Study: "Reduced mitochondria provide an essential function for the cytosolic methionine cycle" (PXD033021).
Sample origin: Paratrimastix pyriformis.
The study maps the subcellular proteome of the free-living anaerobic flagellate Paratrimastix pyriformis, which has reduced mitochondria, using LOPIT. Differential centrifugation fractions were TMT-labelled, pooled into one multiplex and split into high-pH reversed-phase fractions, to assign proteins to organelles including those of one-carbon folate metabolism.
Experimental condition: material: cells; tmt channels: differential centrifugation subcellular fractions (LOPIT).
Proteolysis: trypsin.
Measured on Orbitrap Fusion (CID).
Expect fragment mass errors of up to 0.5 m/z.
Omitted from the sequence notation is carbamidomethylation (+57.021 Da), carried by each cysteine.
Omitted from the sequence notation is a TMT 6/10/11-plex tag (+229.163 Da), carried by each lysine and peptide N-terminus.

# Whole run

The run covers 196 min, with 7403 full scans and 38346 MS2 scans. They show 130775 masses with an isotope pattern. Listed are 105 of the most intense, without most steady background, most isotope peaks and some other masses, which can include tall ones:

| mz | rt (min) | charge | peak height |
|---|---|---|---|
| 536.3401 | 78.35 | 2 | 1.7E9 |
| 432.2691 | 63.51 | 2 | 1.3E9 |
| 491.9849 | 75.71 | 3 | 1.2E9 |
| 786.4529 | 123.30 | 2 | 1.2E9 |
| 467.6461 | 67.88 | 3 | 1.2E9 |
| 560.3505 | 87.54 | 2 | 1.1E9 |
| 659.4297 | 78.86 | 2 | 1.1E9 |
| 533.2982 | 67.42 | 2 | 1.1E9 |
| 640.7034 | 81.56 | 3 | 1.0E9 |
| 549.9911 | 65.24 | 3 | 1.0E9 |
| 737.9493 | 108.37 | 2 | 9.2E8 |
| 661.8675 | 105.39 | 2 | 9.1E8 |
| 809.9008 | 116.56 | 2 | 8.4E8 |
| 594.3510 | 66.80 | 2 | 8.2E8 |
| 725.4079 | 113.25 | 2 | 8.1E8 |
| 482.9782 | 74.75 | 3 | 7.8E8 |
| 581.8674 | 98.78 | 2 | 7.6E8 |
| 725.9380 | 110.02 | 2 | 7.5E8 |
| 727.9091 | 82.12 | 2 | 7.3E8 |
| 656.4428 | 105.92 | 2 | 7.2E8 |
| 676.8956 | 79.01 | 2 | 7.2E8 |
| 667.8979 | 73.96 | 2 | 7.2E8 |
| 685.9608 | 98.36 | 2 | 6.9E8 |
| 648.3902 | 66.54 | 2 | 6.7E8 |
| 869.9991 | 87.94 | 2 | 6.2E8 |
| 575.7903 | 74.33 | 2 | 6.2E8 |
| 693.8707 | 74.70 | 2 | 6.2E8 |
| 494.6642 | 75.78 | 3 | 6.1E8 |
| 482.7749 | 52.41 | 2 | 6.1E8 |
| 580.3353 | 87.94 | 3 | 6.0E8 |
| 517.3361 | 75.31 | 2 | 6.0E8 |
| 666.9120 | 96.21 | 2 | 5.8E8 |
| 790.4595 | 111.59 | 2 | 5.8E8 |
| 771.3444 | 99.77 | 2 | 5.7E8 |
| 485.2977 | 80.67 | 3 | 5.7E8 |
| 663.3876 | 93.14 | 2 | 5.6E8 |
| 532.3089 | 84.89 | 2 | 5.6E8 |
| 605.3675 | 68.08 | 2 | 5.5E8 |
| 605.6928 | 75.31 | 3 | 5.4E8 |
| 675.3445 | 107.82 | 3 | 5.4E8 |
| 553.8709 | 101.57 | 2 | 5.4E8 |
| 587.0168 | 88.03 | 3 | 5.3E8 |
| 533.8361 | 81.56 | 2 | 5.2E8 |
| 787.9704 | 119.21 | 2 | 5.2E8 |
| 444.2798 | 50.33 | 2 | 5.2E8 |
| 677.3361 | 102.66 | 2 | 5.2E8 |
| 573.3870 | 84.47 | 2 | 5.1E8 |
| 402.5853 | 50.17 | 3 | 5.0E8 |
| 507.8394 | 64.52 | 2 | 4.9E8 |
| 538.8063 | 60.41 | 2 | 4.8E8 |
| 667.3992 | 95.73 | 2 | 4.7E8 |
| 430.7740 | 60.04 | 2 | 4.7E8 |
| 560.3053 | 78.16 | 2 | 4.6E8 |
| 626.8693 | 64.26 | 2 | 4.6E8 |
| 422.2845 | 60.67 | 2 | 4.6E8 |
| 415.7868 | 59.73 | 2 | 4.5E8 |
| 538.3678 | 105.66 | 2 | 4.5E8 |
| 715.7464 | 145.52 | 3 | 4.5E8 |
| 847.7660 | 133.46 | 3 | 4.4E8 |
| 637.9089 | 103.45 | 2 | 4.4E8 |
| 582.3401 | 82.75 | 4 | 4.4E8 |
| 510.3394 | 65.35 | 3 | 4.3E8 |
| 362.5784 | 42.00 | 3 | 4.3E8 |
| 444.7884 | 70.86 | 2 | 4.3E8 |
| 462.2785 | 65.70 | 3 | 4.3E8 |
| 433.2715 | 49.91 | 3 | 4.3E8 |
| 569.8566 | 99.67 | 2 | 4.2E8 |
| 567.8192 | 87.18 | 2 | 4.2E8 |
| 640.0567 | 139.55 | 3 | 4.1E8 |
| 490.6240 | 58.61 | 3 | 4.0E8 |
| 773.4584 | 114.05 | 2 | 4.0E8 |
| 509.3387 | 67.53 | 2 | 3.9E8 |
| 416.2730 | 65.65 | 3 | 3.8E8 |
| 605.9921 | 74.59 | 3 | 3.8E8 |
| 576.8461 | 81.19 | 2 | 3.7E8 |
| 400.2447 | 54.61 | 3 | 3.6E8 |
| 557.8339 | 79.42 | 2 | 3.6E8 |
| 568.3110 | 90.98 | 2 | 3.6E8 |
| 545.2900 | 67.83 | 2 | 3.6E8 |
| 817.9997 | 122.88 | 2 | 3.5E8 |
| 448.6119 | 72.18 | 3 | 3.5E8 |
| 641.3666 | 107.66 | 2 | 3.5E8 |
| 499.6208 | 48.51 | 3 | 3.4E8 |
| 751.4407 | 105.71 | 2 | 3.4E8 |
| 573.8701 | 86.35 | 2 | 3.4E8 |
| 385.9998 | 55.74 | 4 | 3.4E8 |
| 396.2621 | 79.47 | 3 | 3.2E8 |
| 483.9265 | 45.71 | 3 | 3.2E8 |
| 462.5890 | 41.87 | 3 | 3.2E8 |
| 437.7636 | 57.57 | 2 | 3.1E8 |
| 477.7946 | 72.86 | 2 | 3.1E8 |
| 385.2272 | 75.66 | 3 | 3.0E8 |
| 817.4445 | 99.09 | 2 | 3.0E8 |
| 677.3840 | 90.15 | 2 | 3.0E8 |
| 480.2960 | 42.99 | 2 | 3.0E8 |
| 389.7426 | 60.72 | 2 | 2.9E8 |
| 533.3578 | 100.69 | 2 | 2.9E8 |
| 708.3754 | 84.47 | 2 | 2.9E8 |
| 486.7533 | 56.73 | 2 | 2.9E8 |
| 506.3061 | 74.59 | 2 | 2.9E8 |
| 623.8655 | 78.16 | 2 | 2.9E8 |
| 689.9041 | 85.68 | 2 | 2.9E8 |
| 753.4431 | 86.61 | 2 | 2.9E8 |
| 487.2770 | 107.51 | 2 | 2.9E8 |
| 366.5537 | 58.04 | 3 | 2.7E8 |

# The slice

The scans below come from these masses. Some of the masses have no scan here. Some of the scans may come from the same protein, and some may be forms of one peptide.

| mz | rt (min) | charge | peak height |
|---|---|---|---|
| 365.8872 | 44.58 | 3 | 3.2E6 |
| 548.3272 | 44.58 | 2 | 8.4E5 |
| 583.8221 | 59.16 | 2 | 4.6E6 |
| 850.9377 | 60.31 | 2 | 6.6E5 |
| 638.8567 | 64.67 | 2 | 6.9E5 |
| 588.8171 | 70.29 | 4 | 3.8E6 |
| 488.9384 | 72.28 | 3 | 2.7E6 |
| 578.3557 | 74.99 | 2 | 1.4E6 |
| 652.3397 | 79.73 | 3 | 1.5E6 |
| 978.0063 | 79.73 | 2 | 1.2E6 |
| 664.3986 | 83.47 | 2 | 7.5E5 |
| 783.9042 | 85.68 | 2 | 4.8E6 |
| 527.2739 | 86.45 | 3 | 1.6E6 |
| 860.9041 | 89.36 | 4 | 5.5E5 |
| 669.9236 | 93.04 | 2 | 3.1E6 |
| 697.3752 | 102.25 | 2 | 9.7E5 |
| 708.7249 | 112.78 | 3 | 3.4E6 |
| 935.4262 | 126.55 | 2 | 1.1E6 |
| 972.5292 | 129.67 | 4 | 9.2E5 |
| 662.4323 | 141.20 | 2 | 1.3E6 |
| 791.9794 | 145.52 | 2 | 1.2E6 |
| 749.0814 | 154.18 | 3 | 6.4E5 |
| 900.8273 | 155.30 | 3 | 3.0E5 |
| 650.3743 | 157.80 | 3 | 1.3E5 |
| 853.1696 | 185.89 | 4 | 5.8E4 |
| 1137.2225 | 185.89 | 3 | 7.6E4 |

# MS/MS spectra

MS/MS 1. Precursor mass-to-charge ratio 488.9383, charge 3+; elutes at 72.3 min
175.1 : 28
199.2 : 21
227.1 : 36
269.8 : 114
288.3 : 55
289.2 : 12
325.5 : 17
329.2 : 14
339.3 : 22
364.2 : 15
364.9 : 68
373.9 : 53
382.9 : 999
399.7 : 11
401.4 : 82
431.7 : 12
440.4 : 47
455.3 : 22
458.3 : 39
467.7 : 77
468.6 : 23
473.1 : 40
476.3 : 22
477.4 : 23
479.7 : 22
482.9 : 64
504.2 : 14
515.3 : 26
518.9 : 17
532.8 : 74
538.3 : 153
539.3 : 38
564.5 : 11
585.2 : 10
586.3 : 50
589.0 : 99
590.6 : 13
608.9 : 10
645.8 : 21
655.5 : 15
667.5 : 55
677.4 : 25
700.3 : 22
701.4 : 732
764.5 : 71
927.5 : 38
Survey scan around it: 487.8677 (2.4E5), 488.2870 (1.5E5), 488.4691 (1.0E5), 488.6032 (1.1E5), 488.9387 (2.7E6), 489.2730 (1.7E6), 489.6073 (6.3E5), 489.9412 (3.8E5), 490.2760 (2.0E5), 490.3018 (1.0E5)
Proposed peptides:
- VEGADPEHIIR | 99%
From: ATP-dependent RNA helicase DOB1 (PAPYR_3085, A0ABQ8UNS2)
Peak annotations: {"y6^2": 382.9, "b5": 701.4, "y4": 538.3, "y4^2": 269.8, "y3": 401.4, "b8^2": 532.8, "y6": 764.5, "y2": 288.3, "y5": 667.5, "b4": 586.3, "b2": 458.3, "b7": 927.5, "y4 13C": 539.3, "y1": 175.1, "b3": 515.3, "b7-H2O^2": 455.3}

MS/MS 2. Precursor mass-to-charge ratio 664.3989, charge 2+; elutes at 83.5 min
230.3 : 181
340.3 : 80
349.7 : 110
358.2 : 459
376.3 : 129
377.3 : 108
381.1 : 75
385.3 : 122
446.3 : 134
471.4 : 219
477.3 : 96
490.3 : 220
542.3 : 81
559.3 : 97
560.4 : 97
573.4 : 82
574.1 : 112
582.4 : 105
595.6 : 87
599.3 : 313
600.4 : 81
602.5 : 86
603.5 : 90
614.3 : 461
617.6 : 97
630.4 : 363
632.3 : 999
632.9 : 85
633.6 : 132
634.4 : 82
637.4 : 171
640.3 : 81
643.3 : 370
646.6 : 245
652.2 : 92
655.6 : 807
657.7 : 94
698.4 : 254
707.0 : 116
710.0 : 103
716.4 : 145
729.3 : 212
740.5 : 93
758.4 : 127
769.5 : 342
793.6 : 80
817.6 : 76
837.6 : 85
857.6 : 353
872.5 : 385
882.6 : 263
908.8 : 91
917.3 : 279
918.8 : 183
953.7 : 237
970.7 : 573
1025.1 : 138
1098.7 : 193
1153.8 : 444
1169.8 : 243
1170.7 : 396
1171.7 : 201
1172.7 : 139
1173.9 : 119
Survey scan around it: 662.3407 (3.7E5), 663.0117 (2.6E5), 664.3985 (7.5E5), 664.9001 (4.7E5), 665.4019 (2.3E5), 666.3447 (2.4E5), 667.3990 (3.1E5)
Proposed peptides:
- QLQVALAAER | 99%
From: C3H1-type domain-containing protein (PAPYR_428, A0ABQ8UVP3)
Peak annotations: {"p-H2O^2": 655.6, "y9": 970.7, "b1": 358.2, "b9": 1153.8, "y6": 630.4, "y8": 857.6, "b5": 769.5, "b3": 599.3, "b6": 882.6, "b4": 698.4, "b7": 953.7, "b2": 471.4, "y7": 729.3, "y4": 446.3, "b3-NH3": 582.4, "y5": 559.3, "b3 13C": 600.4, "y5-NH3": 542.3}

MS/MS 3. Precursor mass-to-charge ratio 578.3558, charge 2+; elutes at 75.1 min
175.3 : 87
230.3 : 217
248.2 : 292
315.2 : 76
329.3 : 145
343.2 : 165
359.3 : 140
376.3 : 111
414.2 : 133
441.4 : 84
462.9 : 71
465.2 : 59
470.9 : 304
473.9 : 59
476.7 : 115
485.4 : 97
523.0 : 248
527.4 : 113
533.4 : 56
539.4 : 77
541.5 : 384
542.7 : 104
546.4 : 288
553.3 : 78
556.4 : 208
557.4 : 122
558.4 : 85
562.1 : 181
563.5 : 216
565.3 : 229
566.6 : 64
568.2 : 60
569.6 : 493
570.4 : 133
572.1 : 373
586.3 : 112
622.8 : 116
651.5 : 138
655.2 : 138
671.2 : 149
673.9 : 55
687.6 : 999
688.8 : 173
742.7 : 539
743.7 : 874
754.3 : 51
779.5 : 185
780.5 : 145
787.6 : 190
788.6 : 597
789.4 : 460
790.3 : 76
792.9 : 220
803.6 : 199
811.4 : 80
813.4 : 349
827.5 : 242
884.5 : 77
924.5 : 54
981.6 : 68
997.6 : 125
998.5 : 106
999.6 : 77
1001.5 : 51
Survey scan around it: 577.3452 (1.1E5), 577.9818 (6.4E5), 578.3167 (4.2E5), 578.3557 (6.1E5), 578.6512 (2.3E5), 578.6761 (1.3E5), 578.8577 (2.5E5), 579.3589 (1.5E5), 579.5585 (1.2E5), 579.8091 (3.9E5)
Proposed peptides:
- LASLQAAPR | 90%
From: Uncharacterized protein (PAPYR_3270, A0ABQ8UQA9)
Peak annotations: {"y7 or b5": 742.7, "p-H2O^2": 569.6, "y8": 813.4, "y3 or b1": 343.2, "y6": 655.2, "y4 or b2": 414.2, "y1": 175.3, "b7": 884.5, "a1": 315.2, "b8": 981.6}

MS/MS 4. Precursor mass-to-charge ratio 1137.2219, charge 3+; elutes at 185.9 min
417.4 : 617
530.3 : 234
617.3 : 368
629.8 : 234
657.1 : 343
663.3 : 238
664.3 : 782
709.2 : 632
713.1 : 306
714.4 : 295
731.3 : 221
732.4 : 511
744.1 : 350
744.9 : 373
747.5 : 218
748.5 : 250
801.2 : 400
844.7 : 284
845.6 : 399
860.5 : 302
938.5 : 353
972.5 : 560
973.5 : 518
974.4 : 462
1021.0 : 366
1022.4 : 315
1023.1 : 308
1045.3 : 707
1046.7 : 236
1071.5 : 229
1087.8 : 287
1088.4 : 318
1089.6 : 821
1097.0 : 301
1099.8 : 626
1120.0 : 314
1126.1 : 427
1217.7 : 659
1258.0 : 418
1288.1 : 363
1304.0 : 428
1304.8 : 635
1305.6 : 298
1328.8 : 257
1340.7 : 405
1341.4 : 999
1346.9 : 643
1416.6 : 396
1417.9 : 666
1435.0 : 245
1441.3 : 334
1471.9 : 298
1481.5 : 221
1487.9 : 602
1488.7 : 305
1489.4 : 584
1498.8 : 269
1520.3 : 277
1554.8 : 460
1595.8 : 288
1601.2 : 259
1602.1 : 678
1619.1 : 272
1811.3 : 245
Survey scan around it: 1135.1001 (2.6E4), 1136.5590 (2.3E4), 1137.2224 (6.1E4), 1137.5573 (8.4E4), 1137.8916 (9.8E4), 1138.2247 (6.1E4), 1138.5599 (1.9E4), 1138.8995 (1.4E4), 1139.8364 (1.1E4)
Proposed peptides:
- EQEMLLAETAAALDEDFSEDQLNSLLER | 99%
From: Uncharacterized protein (PAPYR_5404, A0ABQ8UKC6)
Peak annotations: {"b17-H2O^2": 1045.3, "y3": 417.4, "b12": 1487.9, "y8": 972.5, "b11": 1416.6, "y5": 617.3, "b12 13C": 1488.7, "b5": 860.5, "y6-NH3": 714.4, "y9": 1087.8, "y7": 844.7, "b10-NH3": 1328.8, "y4": 530.3, "y6": 731.3, "b4": 747.5}

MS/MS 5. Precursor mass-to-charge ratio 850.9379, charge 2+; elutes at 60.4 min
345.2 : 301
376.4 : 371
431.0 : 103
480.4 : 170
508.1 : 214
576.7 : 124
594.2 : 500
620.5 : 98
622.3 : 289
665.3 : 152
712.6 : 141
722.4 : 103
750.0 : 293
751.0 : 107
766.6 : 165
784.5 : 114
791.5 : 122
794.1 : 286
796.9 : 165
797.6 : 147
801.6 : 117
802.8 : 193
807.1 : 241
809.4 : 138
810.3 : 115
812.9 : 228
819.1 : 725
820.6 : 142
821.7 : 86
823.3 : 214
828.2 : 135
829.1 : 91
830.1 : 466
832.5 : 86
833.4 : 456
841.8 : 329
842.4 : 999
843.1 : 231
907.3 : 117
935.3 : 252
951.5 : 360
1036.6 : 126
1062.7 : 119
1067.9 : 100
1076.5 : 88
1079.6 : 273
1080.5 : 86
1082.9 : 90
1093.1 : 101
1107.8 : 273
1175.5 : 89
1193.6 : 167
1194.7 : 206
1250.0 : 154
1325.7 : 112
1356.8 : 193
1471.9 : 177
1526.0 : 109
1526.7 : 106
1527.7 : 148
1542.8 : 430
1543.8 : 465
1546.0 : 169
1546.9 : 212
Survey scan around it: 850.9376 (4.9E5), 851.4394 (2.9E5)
Proposed peptides:
- DYNQGQTASMK | 99%
From: Glycoside hydrolase family 1 protein (PAPYR_8493, A0ABQ8UAH9)
Peak annotations: {"p-H2O^2": 842.4, "y3 or a3": 594.2, "y1": 376.4, "y7": 951.5, "b1": 345.2, "b3": 622.3, "y8": 1079.6, "b6": 935.3, "b2": 508.1, "b9": 1194.7, "y10": 1356.8, "a2": 480.4, "y9": 1193.6, "y5": 766.6, "y4": 665.3, "b7": 1036.6, "b10": 1325.7, "a4": 722.4, "y9-H2O": 1175.5, "y8 13C": 1080.5}

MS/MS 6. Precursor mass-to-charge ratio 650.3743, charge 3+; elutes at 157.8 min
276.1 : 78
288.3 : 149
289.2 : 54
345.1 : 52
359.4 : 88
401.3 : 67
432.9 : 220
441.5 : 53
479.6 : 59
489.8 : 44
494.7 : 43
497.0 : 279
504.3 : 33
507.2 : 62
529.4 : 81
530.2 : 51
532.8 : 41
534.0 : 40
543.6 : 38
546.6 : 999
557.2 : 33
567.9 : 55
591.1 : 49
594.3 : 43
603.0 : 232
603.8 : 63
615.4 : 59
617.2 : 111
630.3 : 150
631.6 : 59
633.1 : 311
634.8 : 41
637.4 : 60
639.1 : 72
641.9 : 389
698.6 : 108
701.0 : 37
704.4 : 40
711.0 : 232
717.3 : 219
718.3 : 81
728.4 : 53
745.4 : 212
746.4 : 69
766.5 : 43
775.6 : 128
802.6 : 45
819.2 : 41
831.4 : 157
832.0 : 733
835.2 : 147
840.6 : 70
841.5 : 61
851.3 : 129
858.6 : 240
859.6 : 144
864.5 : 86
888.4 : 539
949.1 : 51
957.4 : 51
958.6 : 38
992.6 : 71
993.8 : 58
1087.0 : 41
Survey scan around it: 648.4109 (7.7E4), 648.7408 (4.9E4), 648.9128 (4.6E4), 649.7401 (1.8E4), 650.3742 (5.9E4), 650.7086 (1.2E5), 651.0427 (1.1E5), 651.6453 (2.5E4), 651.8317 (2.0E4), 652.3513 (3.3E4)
Proposed peptides:
- YNPLFQVLDTQLIR | 99%
From: Phosphatidylserine decarboxylase (PAPYR_5394, A0ABQ8UI01)
Peak annotations: {"b7^2": 546.6, "b13^2": 888.4, "b6^2": 497.0, "y7": 858.6, "b10^2": 711.0, "b8^2": 603.0, "b5^2": 432.9, "b4": 717.3, "y6": 745.4, "b12^2": 831.4, "y2": 288.3, "y7 13C": 859.6, "y10^2": 617.2, "b4^2": 359.4, "b5": 864.5, "y4": 529.4, "b4 13C": 718.3, "b6": 992.6, "y6 13C": 746.4, "y3": 401.3, "b2": 507.2, "y8^2": 479.6, "b6 13C": 993.8, "y6-NH3": 728.4, "y9^2": 543.6}

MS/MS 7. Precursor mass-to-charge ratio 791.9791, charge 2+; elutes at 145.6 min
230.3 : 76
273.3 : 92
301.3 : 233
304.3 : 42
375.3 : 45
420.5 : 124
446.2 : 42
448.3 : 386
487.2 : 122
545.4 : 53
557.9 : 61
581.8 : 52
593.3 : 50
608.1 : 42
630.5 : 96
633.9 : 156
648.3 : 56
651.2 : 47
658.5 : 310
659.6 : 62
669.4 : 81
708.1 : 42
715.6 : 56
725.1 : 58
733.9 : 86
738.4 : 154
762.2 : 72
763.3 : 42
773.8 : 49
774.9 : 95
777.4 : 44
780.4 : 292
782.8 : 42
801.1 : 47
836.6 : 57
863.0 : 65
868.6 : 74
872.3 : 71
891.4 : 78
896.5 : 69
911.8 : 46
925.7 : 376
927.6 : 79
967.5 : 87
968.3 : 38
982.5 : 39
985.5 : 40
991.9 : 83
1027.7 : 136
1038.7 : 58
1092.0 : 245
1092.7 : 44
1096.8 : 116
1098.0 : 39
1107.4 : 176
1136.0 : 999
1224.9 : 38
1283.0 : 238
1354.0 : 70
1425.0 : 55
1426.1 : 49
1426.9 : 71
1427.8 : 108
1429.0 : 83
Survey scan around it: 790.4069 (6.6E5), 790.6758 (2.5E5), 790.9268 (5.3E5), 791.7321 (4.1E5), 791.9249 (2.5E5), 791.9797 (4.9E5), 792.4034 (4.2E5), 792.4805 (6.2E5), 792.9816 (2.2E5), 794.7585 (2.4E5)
Proposed peptides:
- AFPIPLVEQALR | 99%
From: Ribosome maturation protein SBDS (PAPYR_10528, A0ABQ8U9J8)
Peak annotations: {"y10": 1136.0, "b2": 448.3, "y8": 925.7, "b4": 658.5, "y11": 1283.0, "b1": 301.3, "a2": 420.5, "y4": 487.2, "b8": 1096.8, "a4": 630.5, "a1": 273.3, "b7": 967.5, "b6": 868.6, "b4 13C": 659.6, "y9": 1038.7, "y6": 715.6, "b3": 545.4, "b8 13C": 1098.0, "b9": 1224.9}

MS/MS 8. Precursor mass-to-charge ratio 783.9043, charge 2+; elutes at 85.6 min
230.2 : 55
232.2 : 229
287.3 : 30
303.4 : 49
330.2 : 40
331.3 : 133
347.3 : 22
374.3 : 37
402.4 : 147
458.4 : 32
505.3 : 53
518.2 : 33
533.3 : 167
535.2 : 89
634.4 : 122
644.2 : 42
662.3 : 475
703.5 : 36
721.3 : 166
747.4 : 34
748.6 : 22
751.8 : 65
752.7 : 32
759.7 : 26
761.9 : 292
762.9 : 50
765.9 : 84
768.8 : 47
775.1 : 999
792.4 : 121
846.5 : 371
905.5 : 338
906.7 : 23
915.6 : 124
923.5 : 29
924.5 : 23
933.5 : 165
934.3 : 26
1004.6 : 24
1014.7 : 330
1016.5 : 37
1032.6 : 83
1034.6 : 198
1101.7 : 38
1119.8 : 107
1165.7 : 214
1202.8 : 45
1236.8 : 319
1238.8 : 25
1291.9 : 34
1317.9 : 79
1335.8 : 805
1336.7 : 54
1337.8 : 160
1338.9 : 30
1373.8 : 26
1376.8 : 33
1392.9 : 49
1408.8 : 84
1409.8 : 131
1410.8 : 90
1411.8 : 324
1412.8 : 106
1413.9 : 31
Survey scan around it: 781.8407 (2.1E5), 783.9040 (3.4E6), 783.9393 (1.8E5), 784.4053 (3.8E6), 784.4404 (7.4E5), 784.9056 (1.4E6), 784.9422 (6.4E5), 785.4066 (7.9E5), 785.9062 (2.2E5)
Proposed peptides:
- TAMELASVSTDGR | 99%
From: Dynein intermediate chain 2 (PAPYR_5578, A0ABQ8UHD0)
Peak annotations: {"p-H2O^2": 775.1, "b11": 1335.8, "b4": 662.3, "b6": 846.5, "y9": 905.5, "b8-H2O": 1014.7, "y12": 1236.8, "y2": 232.2, "y11": 1165.7, "y10": 1034.6, "b3": 533.3, "y7": 721.3, "b7": 933.5, "b2": 402.4, "b1": 331.3, "b7-H2O": 915.6, "y6": 634.4, "y8": 792.4, "b9": 1119.8, "y5": 535.2, "b8": 1032.6, "b11-H2O": 1317.9, "b11 13C": 1336.7, "a3": 505.3, "a1": 303.4, "b12": 1392.9, "b10-H2O": 1202.8, "b4-H2O": 644.2, "y3-NH3": 330.2, "b9-H2O": 1101.7, "y10-H2O": 1016.5, "a2": 374.3, "y7-H2O": 703.5, "a5": 747.4, "y5-NH3": 518.2, "b7 13C": 934.3, "a8": 1004.6, "y9 13C": 906.7, "y3": 347.3}

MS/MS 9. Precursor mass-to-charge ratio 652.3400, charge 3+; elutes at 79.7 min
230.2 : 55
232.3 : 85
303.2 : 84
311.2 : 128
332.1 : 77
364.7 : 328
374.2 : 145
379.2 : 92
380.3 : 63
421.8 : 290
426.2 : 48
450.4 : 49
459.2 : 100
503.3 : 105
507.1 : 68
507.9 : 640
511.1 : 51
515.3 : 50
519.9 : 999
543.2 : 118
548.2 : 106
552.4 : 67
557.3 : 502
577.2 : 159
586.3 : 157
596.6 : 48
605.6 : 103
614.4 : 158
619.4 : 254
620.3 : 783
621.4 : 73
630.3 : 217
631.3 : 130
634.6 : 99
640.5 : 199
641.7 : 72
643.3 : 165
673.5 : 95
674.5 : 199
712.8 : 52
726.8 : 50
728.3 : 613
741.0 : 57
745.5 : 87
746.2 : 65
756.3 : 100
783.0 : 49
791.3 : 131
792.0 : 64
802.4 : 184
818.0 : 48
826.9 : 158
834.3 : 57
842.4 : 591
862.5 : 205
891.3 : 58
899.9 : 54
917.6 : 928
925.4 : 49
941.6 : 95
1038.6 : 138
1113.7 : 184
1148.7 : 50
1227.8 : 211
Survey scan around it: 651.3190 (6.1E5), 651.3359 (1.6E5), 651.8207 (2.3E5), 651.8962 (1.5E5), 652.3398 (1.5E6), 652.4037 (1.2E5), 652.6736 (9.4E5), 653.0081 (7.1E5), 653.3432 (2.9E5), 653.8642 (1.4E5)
Proposed peptides:
- ITAASEDPVNPQEAAGR | 99%
From: mRNA 5'-phosphatase (PAPYR_3204, A0ABQ8UN10)
Peak annotations: {"y10^2": 519.9, "b7": 917.6, "b8^2": 507.9, "y7": 728.3, "y8": 842.4, "b9^2": 557.3, "y7^2": 364.7, "y8^2": 421.8, "b10": 1227.8, "b15^2": 862.5, "b6": 802.4, "b9": 1113.7, "y11^2": 577.2, "b14^2": 826.9, "b10^2 or y6-NH3": 614.4, "b4": 586.3, "y4": 374.2, "y10": 1038.6, "b13^2": 791.3, "b9-H2O^2": 548.2, "y5": 503.3, "b10-H2O^2": 605.6, "y15^2": 756.3, "y9": 941.6, "b5": 673.5, "y2": 232.3, "y3": 303.2, "b16^2": 891.3, "b3": 515.3, "b2-H2O": 426.2, "b14-H2O^2": 818.0}

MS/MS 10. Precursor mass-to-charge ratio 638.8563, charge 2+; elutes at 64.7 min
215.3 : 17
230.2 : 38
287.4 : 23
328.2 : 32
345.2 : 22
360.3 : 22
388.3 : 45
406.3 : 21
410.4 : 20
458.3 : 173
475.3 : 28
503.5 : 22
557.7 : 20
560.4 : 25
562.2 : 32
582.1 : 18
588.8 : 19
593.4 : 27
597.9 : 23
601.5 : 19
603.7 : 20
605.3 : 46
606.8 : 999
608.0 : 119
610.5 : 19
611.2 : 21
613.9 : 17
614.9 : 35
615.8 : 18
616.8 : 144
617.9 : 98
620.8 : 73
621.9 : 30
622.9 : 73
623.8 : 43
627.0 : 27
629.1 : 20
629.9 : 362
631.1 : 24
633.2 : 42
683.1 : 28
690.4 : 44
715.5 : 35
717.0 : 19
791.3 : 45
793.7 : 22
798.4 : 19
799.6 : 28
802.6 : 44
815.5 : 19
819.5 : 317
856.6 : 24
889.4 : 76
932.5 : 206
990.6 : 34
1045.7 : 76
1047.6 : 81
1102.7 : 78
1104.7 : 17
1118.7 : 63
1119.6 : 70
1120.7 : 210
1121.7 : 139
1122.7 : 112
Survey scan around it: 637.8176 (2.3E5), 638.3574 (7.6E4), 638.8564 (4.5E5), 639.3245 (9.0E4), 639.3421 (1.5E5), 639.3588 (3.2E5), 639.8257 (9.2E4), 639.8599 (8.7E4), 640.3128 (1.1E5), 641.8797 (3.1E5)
Proposed peptides:
- GTSSAGEILGR | 99%
From: Serine/threonine protein kinase (PAPYR_3676, A0ABQ8UU69)
Peak annotations: {"p-H2O^2": 629.9, "b7": 819.5, "b8": 932.5, "y4": 458.3, "b10": 1102.7, "b9": 1045.7, "y9": 889.4, "b2": 388.3, "b6": 690.4, "y8": 802.6, "b5": 633.2, "y7": 715.5, "y10": 990.6, "y3-NH3": 328.2, "b3": 475.3, "b1": 287.4, "y3": 345.2, "a2": 360.3}

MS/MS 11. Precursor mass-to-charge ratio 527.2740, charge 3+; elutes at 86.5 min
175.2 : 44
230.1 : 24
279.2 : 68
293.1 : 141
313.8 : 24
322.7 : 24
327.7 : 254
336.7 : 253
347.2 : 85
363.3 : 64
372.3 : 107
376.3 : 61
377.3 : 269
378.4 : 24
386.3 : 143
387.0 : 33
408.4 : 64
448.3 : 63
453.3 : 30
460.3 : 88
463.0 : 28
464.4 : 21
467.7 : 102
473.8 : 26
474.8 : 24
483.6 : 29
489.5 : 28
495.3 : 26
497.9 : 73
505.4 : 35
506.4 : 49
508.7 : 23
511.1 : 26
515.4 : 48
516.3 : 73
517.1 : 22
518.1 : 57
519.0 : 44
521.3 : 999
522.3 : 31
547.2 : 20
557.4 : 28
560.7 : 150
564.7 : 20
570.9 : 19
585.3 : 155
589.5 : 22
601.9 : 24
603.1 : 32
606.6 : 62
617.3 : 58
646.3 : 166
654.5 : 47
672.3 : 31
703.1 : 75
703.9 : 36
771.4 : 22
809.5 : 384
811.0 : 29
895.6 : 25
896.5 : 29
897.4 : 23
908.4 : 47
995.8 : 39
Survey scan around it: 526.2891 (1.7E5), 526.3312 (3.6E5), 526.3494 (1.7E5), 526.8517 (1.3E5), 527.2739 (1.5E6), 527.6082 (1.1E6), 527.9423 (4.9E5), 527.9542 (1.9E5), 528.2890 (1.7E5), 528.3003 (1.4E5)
Proposed peptides:
- FAHSVYDALGDR | 99%
From: Glycoside hydrolase family 1 protein (PAPYR_8493, A0ABQ8UAH9)
Peak annotations: {"p-H2O^3": 521.3, "y7": 809.5, "b1": 377.3, "b4-H2O^2": 327.7, "b4^2": 336.7, "y6": 646.3, "b3": 585.3, "b8^2": 560.7, "b5^2": 386.3, "b3^2": 293.1, "y10-H2O^3": 372.3, "b6^2": 467.7, "y4": 460.3, "y3": 347.2, "b2": 448.3, "y8": 908.4, "y1": 175.2, "a3": 557.4, "b1 13C": 378.4, "b5": 771.4}

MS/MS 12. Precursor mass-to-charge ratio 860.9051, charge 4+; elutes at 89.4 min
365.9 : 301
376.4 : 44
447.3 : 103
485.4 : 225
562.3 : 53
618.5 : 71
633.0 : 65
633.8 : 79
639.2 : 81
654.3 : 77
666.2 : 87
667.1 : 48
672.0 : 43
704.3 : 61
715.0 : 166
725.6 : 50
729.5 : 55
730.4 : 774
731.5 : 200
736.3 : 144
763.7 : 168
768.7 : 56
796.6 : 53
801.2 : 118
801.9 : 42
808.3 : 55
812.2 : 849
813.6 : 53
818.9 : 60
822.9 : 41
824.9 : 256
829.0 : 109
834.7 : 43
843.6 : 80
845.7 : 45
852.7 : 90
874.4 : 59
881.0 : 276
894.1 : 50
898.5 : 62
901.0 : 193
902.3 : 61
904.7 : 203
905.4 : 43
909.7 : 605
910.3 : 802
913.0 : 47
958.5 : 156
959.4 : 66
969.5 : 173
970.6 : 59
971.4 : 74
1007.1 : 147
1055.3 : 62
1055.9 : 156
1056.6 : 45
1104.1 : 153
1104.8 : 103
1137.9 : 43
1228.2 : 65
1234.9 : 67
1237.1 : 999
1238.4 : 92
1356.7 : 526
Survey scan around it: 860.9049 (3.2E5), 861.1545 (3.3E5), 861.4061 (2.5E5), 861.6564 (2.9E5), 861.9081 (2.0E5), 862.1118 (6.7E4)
Proposed peptides:
- GDFGENEDHDGDDDAPPPPPPAPAAPADAK | 99%
From: ATP-dependent RNA helicase DOB1 (PAPYR_3085, A0ABQ8UNS2)
Peak annotations: {"y15^2": 812.2, "b15^2": 910.3, "y5": 730.4, "y5^2": 365.9, "y8^2": 485.4, "y5 13C": 731.5, "b15-H2O^2": 901.0, "y8": 969.5, "y14^2": 763.7, "y13^2": 715.0, "b16^2": 958.5, "b19^2": 1104.1, "b17^2": 1007.1, "y2": 447.3, "b18^2": 1055.3, "y8 13C": 970.6, "b14^2": 874.4, "y3": 562.3, "y1": 376.4}

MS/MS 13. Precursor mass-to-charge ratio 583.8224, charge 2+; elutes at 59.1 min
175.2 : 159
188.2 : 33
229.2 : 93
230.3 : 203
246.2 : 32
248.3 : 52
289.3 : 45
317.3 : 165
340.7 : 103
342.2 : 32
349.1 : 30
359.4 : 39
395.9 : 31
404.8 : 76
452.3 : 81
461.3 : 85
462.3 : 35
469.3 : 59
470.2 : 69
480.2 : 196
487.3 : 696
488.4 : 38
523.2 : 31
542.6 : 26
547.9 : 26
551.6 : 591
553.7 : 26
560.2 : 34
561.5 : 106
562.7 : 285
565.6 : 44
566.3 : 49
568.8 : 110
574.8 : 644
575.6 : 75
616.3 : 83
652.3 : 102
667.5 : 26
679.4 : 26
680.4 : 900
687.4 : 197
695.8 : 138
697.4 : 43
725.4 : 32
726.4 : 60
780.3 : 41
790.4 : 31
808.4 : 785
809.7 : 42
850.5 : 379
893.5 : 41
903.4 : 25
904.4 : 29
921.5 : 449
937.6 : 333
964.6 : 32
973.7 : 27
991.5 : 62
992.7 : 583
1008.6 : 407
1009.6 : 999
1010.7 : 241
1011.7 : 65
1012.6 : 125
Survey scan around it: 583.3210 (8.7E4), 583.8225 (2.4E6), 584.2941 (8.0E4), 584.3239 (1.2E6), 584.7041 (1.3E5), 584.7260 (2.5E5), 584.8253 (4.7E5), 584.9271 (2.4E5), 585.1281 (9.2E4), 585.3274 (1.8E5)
Proposed peptides:
- SYAEQLAR | 99%
From: Uncharacterized protein (PAPYR_6618, A0ABQ8UHY6)
Peak annotations: {"b4": 680.4, "b5": 808.4, "y4": 487.3, "p-H2O^2": 574.8, "b7": 992.7, "b6": 921.5, "y7": 850.5, "y6": 687.4, "b2": 480.2, "b1": 317.3, "y1": 175.2, "y2-NH3": 229.2, "y5": 616.3, "a2": 452.3, "y4-NH3": 470.2, "y4-H2O": 469.3, "a1": 289.3, "a6": 893.5, "y3": 359.4, "y4 13C": 488.4, "y3-NH3": 342.2, "y2": 246.2, "a7": 964.6, "b5-H2O": 790.4, "b6-NH3": 904.4, "b6-H2O": 903.4}

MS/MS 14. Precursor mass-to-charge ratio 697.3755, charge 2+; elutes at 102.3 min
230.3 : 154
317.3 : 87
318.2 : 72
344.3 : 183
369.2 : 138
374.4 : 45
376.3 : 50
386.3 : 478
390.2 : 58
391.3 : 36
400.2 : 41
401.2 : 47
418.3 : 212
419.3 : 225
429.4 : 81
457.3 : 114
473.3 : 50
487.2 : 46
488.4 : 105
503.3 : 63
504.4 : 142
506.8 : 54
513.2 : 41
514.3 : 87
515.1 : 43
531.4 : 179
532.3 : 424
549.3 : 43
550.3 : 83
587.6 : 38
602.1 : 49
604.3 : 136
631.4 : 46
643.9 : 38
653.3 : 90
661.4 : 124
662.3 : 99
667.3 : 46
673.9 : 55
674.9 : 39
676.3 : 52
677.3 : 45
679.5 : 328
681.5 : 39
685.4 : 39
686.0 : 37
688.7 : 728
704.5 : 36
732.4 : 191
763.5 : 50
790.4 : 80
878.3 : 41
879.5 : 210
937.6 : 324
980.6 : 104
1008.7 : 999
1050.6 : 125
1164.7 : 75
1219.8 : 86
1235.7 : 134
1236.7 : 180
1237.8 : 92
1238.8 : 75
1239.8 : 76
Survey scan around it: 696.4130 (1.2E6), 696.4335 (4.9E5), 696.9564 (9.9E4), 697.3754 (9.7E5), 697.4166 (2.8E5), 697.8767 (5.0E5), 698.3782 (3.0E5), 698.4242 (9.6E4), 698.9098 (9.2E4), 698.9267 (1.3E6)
Proposed peptides:
- NIFQFEPNR | 99%
From: Glycoside hydrolase family 1 protein (PAPYR_8493, A0ABQ8UAH9)
Peak annotations: {"b6": 1008.7, "p-H2O^2": 688.7, "y3": 386.3, "y7": 937.6, "b5": 879.5, "b4": 732.4, "b1": 344.3, "y3-NH3": 369.2, "b3": 604.3, "y8": 1050.6, "b2": 457.3, "a6": 980.6, "b8": 1219.8, "a2": 429.4, "y6": 790.4, "a4": 704.5}

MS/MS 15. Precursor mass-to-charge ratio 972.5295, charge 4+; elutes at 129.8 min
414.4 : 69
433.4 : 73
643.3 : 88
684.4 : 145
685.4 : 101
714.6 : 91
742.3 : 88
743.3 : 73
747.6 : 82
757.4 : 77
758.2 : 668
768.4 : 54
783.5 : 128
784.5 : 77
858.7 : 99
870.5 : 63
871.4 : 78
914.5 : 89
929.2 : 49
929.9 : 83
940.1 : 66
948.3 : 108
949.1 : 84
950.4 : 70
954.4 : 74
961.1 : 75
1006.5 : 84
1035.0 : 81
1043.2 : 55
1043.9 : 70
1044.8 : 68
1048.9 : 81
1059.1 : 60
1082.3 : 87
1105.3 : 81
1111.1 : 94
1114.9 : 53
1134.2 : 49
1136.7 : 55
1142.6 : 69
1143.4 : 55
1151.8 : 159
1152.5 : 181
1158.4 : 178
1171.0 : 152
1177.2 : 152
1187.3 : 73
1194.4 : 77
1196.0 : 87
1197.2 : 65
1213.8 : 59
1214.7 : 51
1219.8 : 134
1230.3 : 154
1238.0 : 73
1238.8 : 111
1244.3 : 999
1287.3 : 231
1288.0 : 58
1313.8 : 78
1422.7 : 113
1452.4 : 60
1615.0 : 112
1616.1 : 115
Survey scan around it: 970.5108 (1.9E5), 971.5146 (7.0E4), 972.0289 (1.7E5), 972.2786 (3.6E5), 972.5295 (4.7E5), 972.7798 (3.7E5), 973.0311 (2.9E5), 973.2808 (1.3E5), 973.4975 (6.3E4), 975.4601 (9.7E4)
Proposed peptides: no confident match

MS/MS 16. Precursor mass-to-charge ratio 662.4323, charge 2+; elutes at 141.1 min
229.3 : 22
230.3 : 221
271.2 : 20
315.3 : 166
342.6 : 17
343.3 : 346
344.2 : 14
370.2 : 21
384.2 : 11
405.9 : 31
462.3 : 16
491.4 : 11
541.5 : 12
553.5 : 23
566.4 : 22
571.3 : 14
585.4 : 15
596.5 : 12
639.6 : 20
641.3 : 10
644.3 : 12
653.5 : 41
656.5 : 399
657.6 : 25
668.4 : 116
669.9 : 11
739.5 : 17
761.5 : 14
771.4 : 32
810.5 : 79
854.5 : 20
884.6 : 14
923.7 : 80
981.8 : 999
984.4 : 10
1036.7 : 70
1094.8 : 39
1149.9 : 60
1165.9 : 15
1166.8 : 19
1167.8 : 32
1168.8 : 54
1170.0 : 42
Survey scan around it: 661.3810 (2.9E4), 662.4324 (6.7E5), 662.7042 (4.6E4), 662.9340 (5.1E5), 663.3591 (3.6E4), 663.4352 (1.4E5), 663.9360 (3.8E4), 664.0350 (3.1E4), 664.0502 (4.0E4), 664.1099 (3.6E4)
Proposed peptides:
- LPLDAALLIR | 99%
From: Ribosome maturation protein SBDS (PAPYR_10528, A0ABQ8U9J8)
Peak annotations: {"y9": 981.8, "y6": 656.5, "b1": 343.3, "a1": 315.3, "b4": 668.4, "b7": 923.7, "b6": 810.5, "b8": 1036.7, "b9": 1149.9, "p-H2O^2": 653.5, "y7": 771.4, "y6 13C": 657.6, "b3": 553.5, "b5": 739.5}

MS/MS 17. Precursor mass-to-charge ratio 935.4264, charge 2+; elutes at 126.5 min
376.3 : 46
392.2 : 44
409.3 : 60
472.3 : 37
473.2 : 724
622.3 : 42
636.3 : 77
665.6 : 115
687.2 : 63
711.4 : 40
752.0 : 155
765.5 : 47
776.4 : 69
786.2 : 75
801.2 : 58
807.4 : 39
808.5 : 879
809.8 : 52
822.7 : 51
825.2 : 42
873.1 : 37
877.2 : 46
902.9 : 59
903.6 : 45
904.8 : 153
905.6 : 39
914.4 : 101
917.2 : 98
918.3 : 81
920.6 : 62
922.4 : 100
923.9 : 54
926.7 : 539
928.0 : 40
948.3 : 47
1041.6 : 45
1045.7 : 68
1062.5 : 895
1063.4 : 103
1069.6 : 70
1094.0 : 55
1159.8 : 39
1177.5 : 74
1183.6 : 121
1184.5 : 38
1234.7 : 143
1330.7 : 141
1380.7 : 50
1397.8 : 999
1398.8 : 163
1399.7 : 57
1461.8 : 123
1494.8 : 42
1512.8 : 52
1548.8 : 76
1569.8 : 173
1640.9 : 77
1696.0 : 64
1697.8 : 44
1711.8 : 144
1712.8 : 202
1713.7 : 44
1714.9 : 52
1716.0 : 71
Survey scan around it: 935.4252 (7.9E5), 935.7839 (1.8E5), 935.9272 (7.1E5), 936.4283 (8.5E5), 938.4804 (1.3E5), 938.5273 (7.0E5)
Proposed peptides:
- AGDYGDNFNFMSFR | 99%
From: C3H1-type domain-containing protein (PAPYR_428, A0ABQ8UVP3)
Peak annotations: {"y11": 1397.8, "y8": 1062.5, "b6": 808.5, "b3": 473.2, "p-H2O^2": 926.7, "y13": 1569.8, "y11 13C": 1398.8, "y10": 1234.7, "b10": 1330.7, "b11": 1461.8, "b9": 1183.6, "a5": 665.6, "y8 13C": 1063.4, "b7": 922.4, "b4": 636.3, "b12": 1548.8, "y9": 1177.5, "b8": 1069.6, "y8-NH3": 1045.7, "b13": 1696.0, "y3": 409.3, "y12": 1512.8, "y11-NH3": 1380.7, "a8": 1041.6, "y12-H2O": 1494.8, "b9 13C": 1184.5}

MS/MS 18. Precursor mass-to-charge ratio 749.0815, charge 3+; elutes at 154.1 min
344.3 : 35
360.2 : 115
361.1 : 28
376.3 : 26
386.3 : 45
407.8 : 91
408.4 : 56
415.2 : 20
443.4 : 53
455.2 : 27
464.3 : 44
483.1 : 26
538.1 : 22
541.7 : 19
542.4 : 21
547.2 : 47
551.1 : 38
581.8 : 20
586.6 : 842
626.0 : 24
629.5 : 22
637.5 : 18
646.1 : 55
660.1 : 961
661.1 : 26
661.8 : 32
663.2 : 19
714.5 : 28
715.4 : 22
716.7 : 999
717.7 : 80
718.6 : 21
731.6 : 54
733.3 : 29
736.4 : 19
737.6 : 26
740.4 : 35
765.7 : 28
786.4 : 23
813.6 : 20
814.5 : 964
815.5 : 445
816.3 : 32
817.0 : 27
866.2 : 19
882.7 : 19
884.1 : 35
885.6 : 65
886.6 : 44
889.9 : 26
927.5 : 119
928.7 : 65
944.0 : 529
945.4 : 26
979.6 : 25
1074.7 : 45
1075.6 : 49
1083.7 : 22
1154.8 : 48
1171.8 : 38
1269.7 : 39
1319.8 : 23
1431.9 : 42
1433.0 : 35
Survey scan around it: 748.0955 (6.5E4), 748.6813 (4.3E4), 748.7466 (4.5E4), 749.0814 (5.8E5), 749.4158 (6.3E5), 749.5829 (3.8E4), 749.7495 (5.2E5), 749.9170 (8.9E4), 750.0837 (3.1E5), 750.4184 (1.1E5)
Proposed peptides:
- LWQEVSQAFLPKPDE | 99%
From: Serine/threonine protein kinase (PAPYR_3676, A0ABQ8UU69)
Peak annotations: {"b10^2": 716.7, "y5": 814.5, "b9^2": 660.1, "b8^2": 586.6, "b12^2": 944.0, "y5 13C": 815.5, "y6": 927.5, "y3": 360.2, "y5^2": 407.8, "b5": 885.6, "y6 13C": 928.7, "y7": 1074.7, "y6^2": 464.3, "b5 13C": 886.6, "b10": 1431.9, "b8": 1171.8, "b10 13C": 1433.0, "y3 13C": 361.1, "y7^2": 538.1, "a3": 629.5}

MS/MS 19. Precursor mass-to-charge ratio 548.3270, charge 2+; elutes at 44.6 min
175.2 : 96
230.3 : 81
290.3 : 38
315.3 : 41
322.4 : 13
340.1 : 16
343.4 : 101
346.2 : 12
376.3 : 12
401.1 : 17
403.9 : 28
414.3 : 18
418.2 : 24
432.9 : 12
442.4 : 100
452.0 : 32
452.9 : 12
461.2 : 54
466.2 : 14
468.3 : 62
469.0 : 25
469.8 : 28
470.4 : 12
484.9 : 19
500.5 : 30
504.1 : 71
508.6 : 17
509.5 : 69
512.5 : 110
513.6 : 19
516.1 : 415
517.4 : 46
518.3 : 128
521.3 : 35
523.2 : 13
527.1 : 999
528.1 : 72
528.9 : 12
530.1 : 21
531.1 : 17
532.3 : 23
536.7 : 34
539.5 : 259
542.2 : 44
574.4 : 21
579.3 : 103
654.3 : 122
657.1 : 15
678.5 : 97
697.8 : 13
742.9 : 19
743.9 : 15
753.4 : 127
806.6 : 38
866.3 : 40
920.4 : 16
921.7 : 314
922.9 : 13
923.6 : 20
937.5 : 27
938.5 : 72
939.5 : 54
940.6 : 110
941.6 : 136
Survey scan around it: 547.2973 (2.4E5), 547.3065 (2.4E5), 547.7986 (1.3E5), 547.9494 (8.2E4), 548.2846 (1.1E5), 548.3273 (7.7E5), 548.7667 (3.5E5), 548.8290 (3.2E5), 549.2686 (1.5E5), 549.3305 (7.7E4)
Proposed peptides:
- LVHVQDR | 99%
From: ATP-dependent RNA helicase DOB1 (PAPYR_3085, A0ABQ8UNS2)
Peak annotations: {"b6": 921.7, "p-H2O^2": 539.5, "y6": 753.4, "y5": 654.3, "b3": 579.3, "b1": 343.4, "b2": 442.4, "b4": 678.5, "y1": 175.2, "a1": 315.3, "y2": 290.3, "b5": 806.6, "y3": 418.2}

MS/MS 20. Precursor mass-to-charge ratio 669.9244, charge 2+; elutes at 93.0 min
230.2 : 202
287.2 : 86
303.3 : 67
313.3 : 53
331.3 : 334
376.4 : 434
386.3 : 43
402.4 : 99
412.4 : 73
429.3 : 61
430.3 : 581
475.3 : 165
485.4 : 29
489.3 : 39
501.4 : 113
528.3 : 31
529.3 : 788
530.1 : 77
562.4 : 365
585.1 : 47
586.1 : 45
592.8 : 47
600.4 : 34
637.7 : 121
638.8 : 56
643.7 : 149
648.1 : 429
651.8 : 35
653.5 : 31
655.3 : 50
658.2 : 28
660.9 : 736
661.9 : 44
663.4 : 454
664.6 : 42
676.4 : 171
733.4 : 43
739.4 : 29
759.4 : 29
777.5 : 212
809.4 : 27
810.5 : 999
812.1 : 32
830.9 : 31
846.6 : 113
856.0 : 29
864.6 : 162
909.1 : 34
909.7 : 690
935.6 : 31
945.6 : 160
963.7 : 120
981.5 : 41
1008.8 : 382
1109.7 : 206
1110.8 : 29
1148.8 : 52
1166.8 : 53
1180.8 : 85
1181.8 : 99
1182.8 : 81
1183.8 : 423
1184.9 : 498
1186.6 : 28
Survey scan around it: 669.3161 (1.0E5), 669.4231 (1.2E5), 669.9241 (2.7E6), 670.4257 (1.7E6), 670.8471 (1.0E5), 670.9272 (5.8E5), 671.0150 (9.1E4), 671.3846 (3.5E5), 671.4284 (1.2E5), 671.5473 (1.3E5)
Proposed peptides:
- TVVFTSVK | 99%
From: ATP-dependent RNA helicase DOB1 (PAPYR_3085, A0ABQ8UNS2)
Peak annotations: {"y5": 810.5, "b3": 529.3, "p-H2O^2": 660.9, "y6": 909.7, "b2": 430.3, "y4": 663.4, "y1": 376.4, "y7": 1008.8, "y3": 562.4, "b1": 331.3, "b5": 777.5, "b4": 676.4, "y2": 475.3, "b6": 864.6, "b7-H2O": 945.6, "b7": 963.7, "b6-H2O": 846.6, "a3": 501.4, "a2": 402.4, "b2-H2O": 412.4, "a1": 303.3, "y4 13C": 664.6, "a7": 935.6, "b5-H2O": 759.4}

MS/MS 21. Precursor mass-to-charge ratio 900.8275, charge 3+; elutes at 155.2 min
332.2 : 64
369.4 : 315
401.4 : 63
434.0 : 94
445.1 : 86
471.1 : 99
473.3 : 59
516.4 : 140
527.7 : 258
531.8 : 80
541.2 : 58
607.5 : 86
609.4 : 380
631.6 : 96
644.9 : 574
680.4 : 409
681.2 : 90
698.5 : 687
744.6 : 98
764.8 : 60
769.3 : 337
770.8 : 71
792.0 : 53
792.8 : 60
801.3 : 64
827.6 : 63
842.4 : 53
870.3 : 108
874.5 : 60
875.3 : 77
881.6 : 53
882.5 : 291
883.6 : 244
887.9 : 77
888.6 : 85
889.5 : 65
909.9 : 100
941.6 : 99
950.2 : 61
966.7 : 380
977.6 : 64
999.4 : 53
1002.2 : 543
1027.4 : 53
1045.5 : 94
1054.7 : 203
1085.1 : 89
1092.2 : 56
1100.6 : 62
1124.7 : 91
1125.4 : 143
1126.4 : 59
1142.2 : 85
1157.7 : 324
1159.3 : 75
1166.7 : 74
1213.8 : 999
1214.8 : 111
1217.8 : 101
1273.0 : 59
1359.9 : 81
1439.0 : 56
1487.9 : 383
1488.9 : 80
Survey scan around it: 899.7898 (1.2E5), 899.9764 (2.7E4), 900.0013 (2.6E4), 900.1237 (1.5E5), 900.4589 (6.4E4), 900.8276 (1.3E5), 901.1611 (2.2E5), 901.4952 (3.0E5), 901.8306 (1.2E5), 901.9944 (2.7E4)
Proposed peptides:
- IVQLEELYAAQPAYLAPTMPPR | 90%
From: ATP-dependent RNA helicase DOB1 (PAPYR_3085, A0ABQ8UNS2)
Peak annotations: {"y11": 1213.8, "y6": 698.5, "b16^2": 1002.2, "y6-H2O or b10^2": 680.4, "b11": 1487.9, "b15^2": 966.7, "y7": 769.3, "b19-H2O^2": 1157.7, "y3": 369.4, "y8": 882.5, "b7": 1054.7, "y11 13C": 1214.8, "b8": 1217.8, "b14^2": 909.9, "b6": 941.6, "b11^2": 744.6, "y9": 1045.5, "y11^2": 607.5, "b10": 1359.9, "b11 13C": 1488.9, "b19^2": 1166.7, "b18-H2O^2": 1092.2}

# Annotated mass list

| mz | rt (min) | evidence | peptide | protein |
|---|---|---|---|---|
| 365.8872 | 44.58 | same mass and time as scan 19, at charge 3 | LVHVQDR | ATP-dependent RNA helicase DOB1 (A0ABQ8UNS2) |
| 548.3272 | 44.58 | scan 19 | LVHVQDR | ATP-dependent RNA helicase DOB1 (A0ABQ8UNS2) |
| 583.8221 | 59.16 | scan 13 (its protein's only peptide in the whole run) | SYAEQLAR | Uncharacterized protein (A0ABQ8UHY6) (rests on one peptide) |
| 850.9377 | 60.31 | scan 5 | DYNQGQTASMK | Glycoside hydrolase family 1 protein (A0ABQ8UAH9) |
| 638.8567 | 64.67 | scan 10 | GTSSAGEILGR | Serine/threonine protein kinase (A0ABQ8UU69) |
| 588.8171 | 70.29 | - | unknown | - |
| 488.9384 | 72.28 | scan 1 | VEGADPEHIIR | ATP-dependent RNA helicase DOB1 (A0ABQ8UNS2) |
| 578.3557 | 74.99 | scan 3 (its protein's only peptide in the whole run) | LASLQAAPR | Uncharacterized protein (A0ABQ8UQA9) (rests on one peptide) |
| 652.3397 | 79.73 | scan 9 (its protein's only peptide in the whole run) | ITAASEDPVNPQEAAGR | mRNA 5'-phosphatase (A0ABQ8UN10) (rests on one peptide) |
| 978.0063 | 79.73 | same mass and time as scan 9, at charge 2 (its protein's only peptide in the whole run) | ITAASEDPVNPQEAAGR | mRNA 5'-phosphatase (A0ABQ8UN10) (rests on one peptide) |
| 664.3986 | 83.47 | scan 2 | QLQVALAAER | C3H1-type domain-containing protein (A0ABQ8UVP3) |
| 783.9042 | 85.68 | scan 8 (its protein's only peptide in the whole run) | TAMELASVSTDGR | Dynein intermediate chain 2 (A0ABQ8UHD0) (rests on one peptide) |
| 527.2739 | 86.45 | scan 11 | FAHSVYDALGDR | Glycoside hydrolase family 1 protein (A0ABQ8UAH9) |
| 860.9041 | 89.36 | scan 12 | GDFGENEDHDGDDDAPPPPPPAPAAPADAK | ATP-dependent RNA helicase DOB1 (A0ABQ8UNS2) |
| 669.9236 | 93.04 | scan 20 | TVVFTSVK | ATP-dependent RNA helicase DOB1 (A0ABQ8UNS2) |
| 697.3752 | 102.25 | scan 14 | NIFQFEPNR | Glycoside hydrolase family 1 protein (A0ABQ8UAH9) |
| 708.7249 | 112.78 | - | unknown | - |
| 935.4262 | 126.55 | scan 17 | AGDYGDNFNFMSFR | C3H1-type domain-containing protein (A0ABQ8UVP3) |
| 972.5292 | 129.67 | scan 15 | unknown | - |
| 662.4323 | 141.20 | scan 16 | LPLDAALLIR | Ribosome maturation protein SBDS (A0ABQ8U9J8) |
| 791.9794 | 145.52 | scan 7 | AFPIPLVEQALR | Ribosome maturation protein SBDS (A0ABQ8U9J8) |
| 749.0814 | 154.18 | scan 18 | LWQEVSQAFLPKPDE | Serine/threonine protein kinase (A0ABQ8UU69) |
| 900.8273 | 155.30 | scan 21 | IVQLEELYAAQPAYLAPTMPPR | ATP-dependent RNA helicase DOB1 (A0ABQ8UNS2) |
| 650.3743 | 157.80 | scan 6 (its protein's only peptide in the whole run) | YNPLFQVLDTQLIR | Phosphatidylserine decarboxylase (A0ABQ8UI01) (rests on one peptide) |
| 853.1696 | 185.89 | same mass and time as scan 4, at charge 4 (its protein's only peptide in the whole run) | EQEMLLAETAAALDEDFSEDQLNSLLER | Uncharacterized protein (A0ABQ8UKC6) (rests on one peptide) |
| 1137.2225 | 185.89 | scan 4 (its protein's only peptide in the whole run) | EQEMLLAETAAALDEDFSEDQLNSLLER | Uncharacterized protein (A0ABQ8UKC6) (rests on one peptide) |

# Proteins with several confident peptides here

- Scans 1, 12, 19, 20 and 21: 5 peptides of ATP-dependent RNA helicase DOB1 (PAPYR_3085, A0ABQ8UNS2). These scans cover residues 454-461, 573-583, 656-662, 756-785 and 946-967 of its 1206 residues.
- Scans 2 and 17: 2 peptides of C3H1-type domain-containing protein (PAPYR_428, A0ABQ8UVP3). These scans cover residues 12-25 and 596-605 of its 3160 residues.
- Scans 5, 11 and 14: 3 peptides of Glycoside hydrolase family 1 protein (PAPYR_8493, A0ABQ8UAH9). These scans cover residues 206-217, 285-293 and 515-525 of its 526 residues.
- Scans 7 and 16: 2 peptides of Ribosome maturation protein SBDS (PAPYR_10528, A0ABQ8U9J8). These scans cover residues 128-139 and 180-189 of its 334 residues.
- Scans 10 and 18: 2 peptides of Serine/threonine protein kinase (PAPYR_3676, A0ABQ8UU69). These scans cover residues 387-397 and 457-471 of its 471 residues.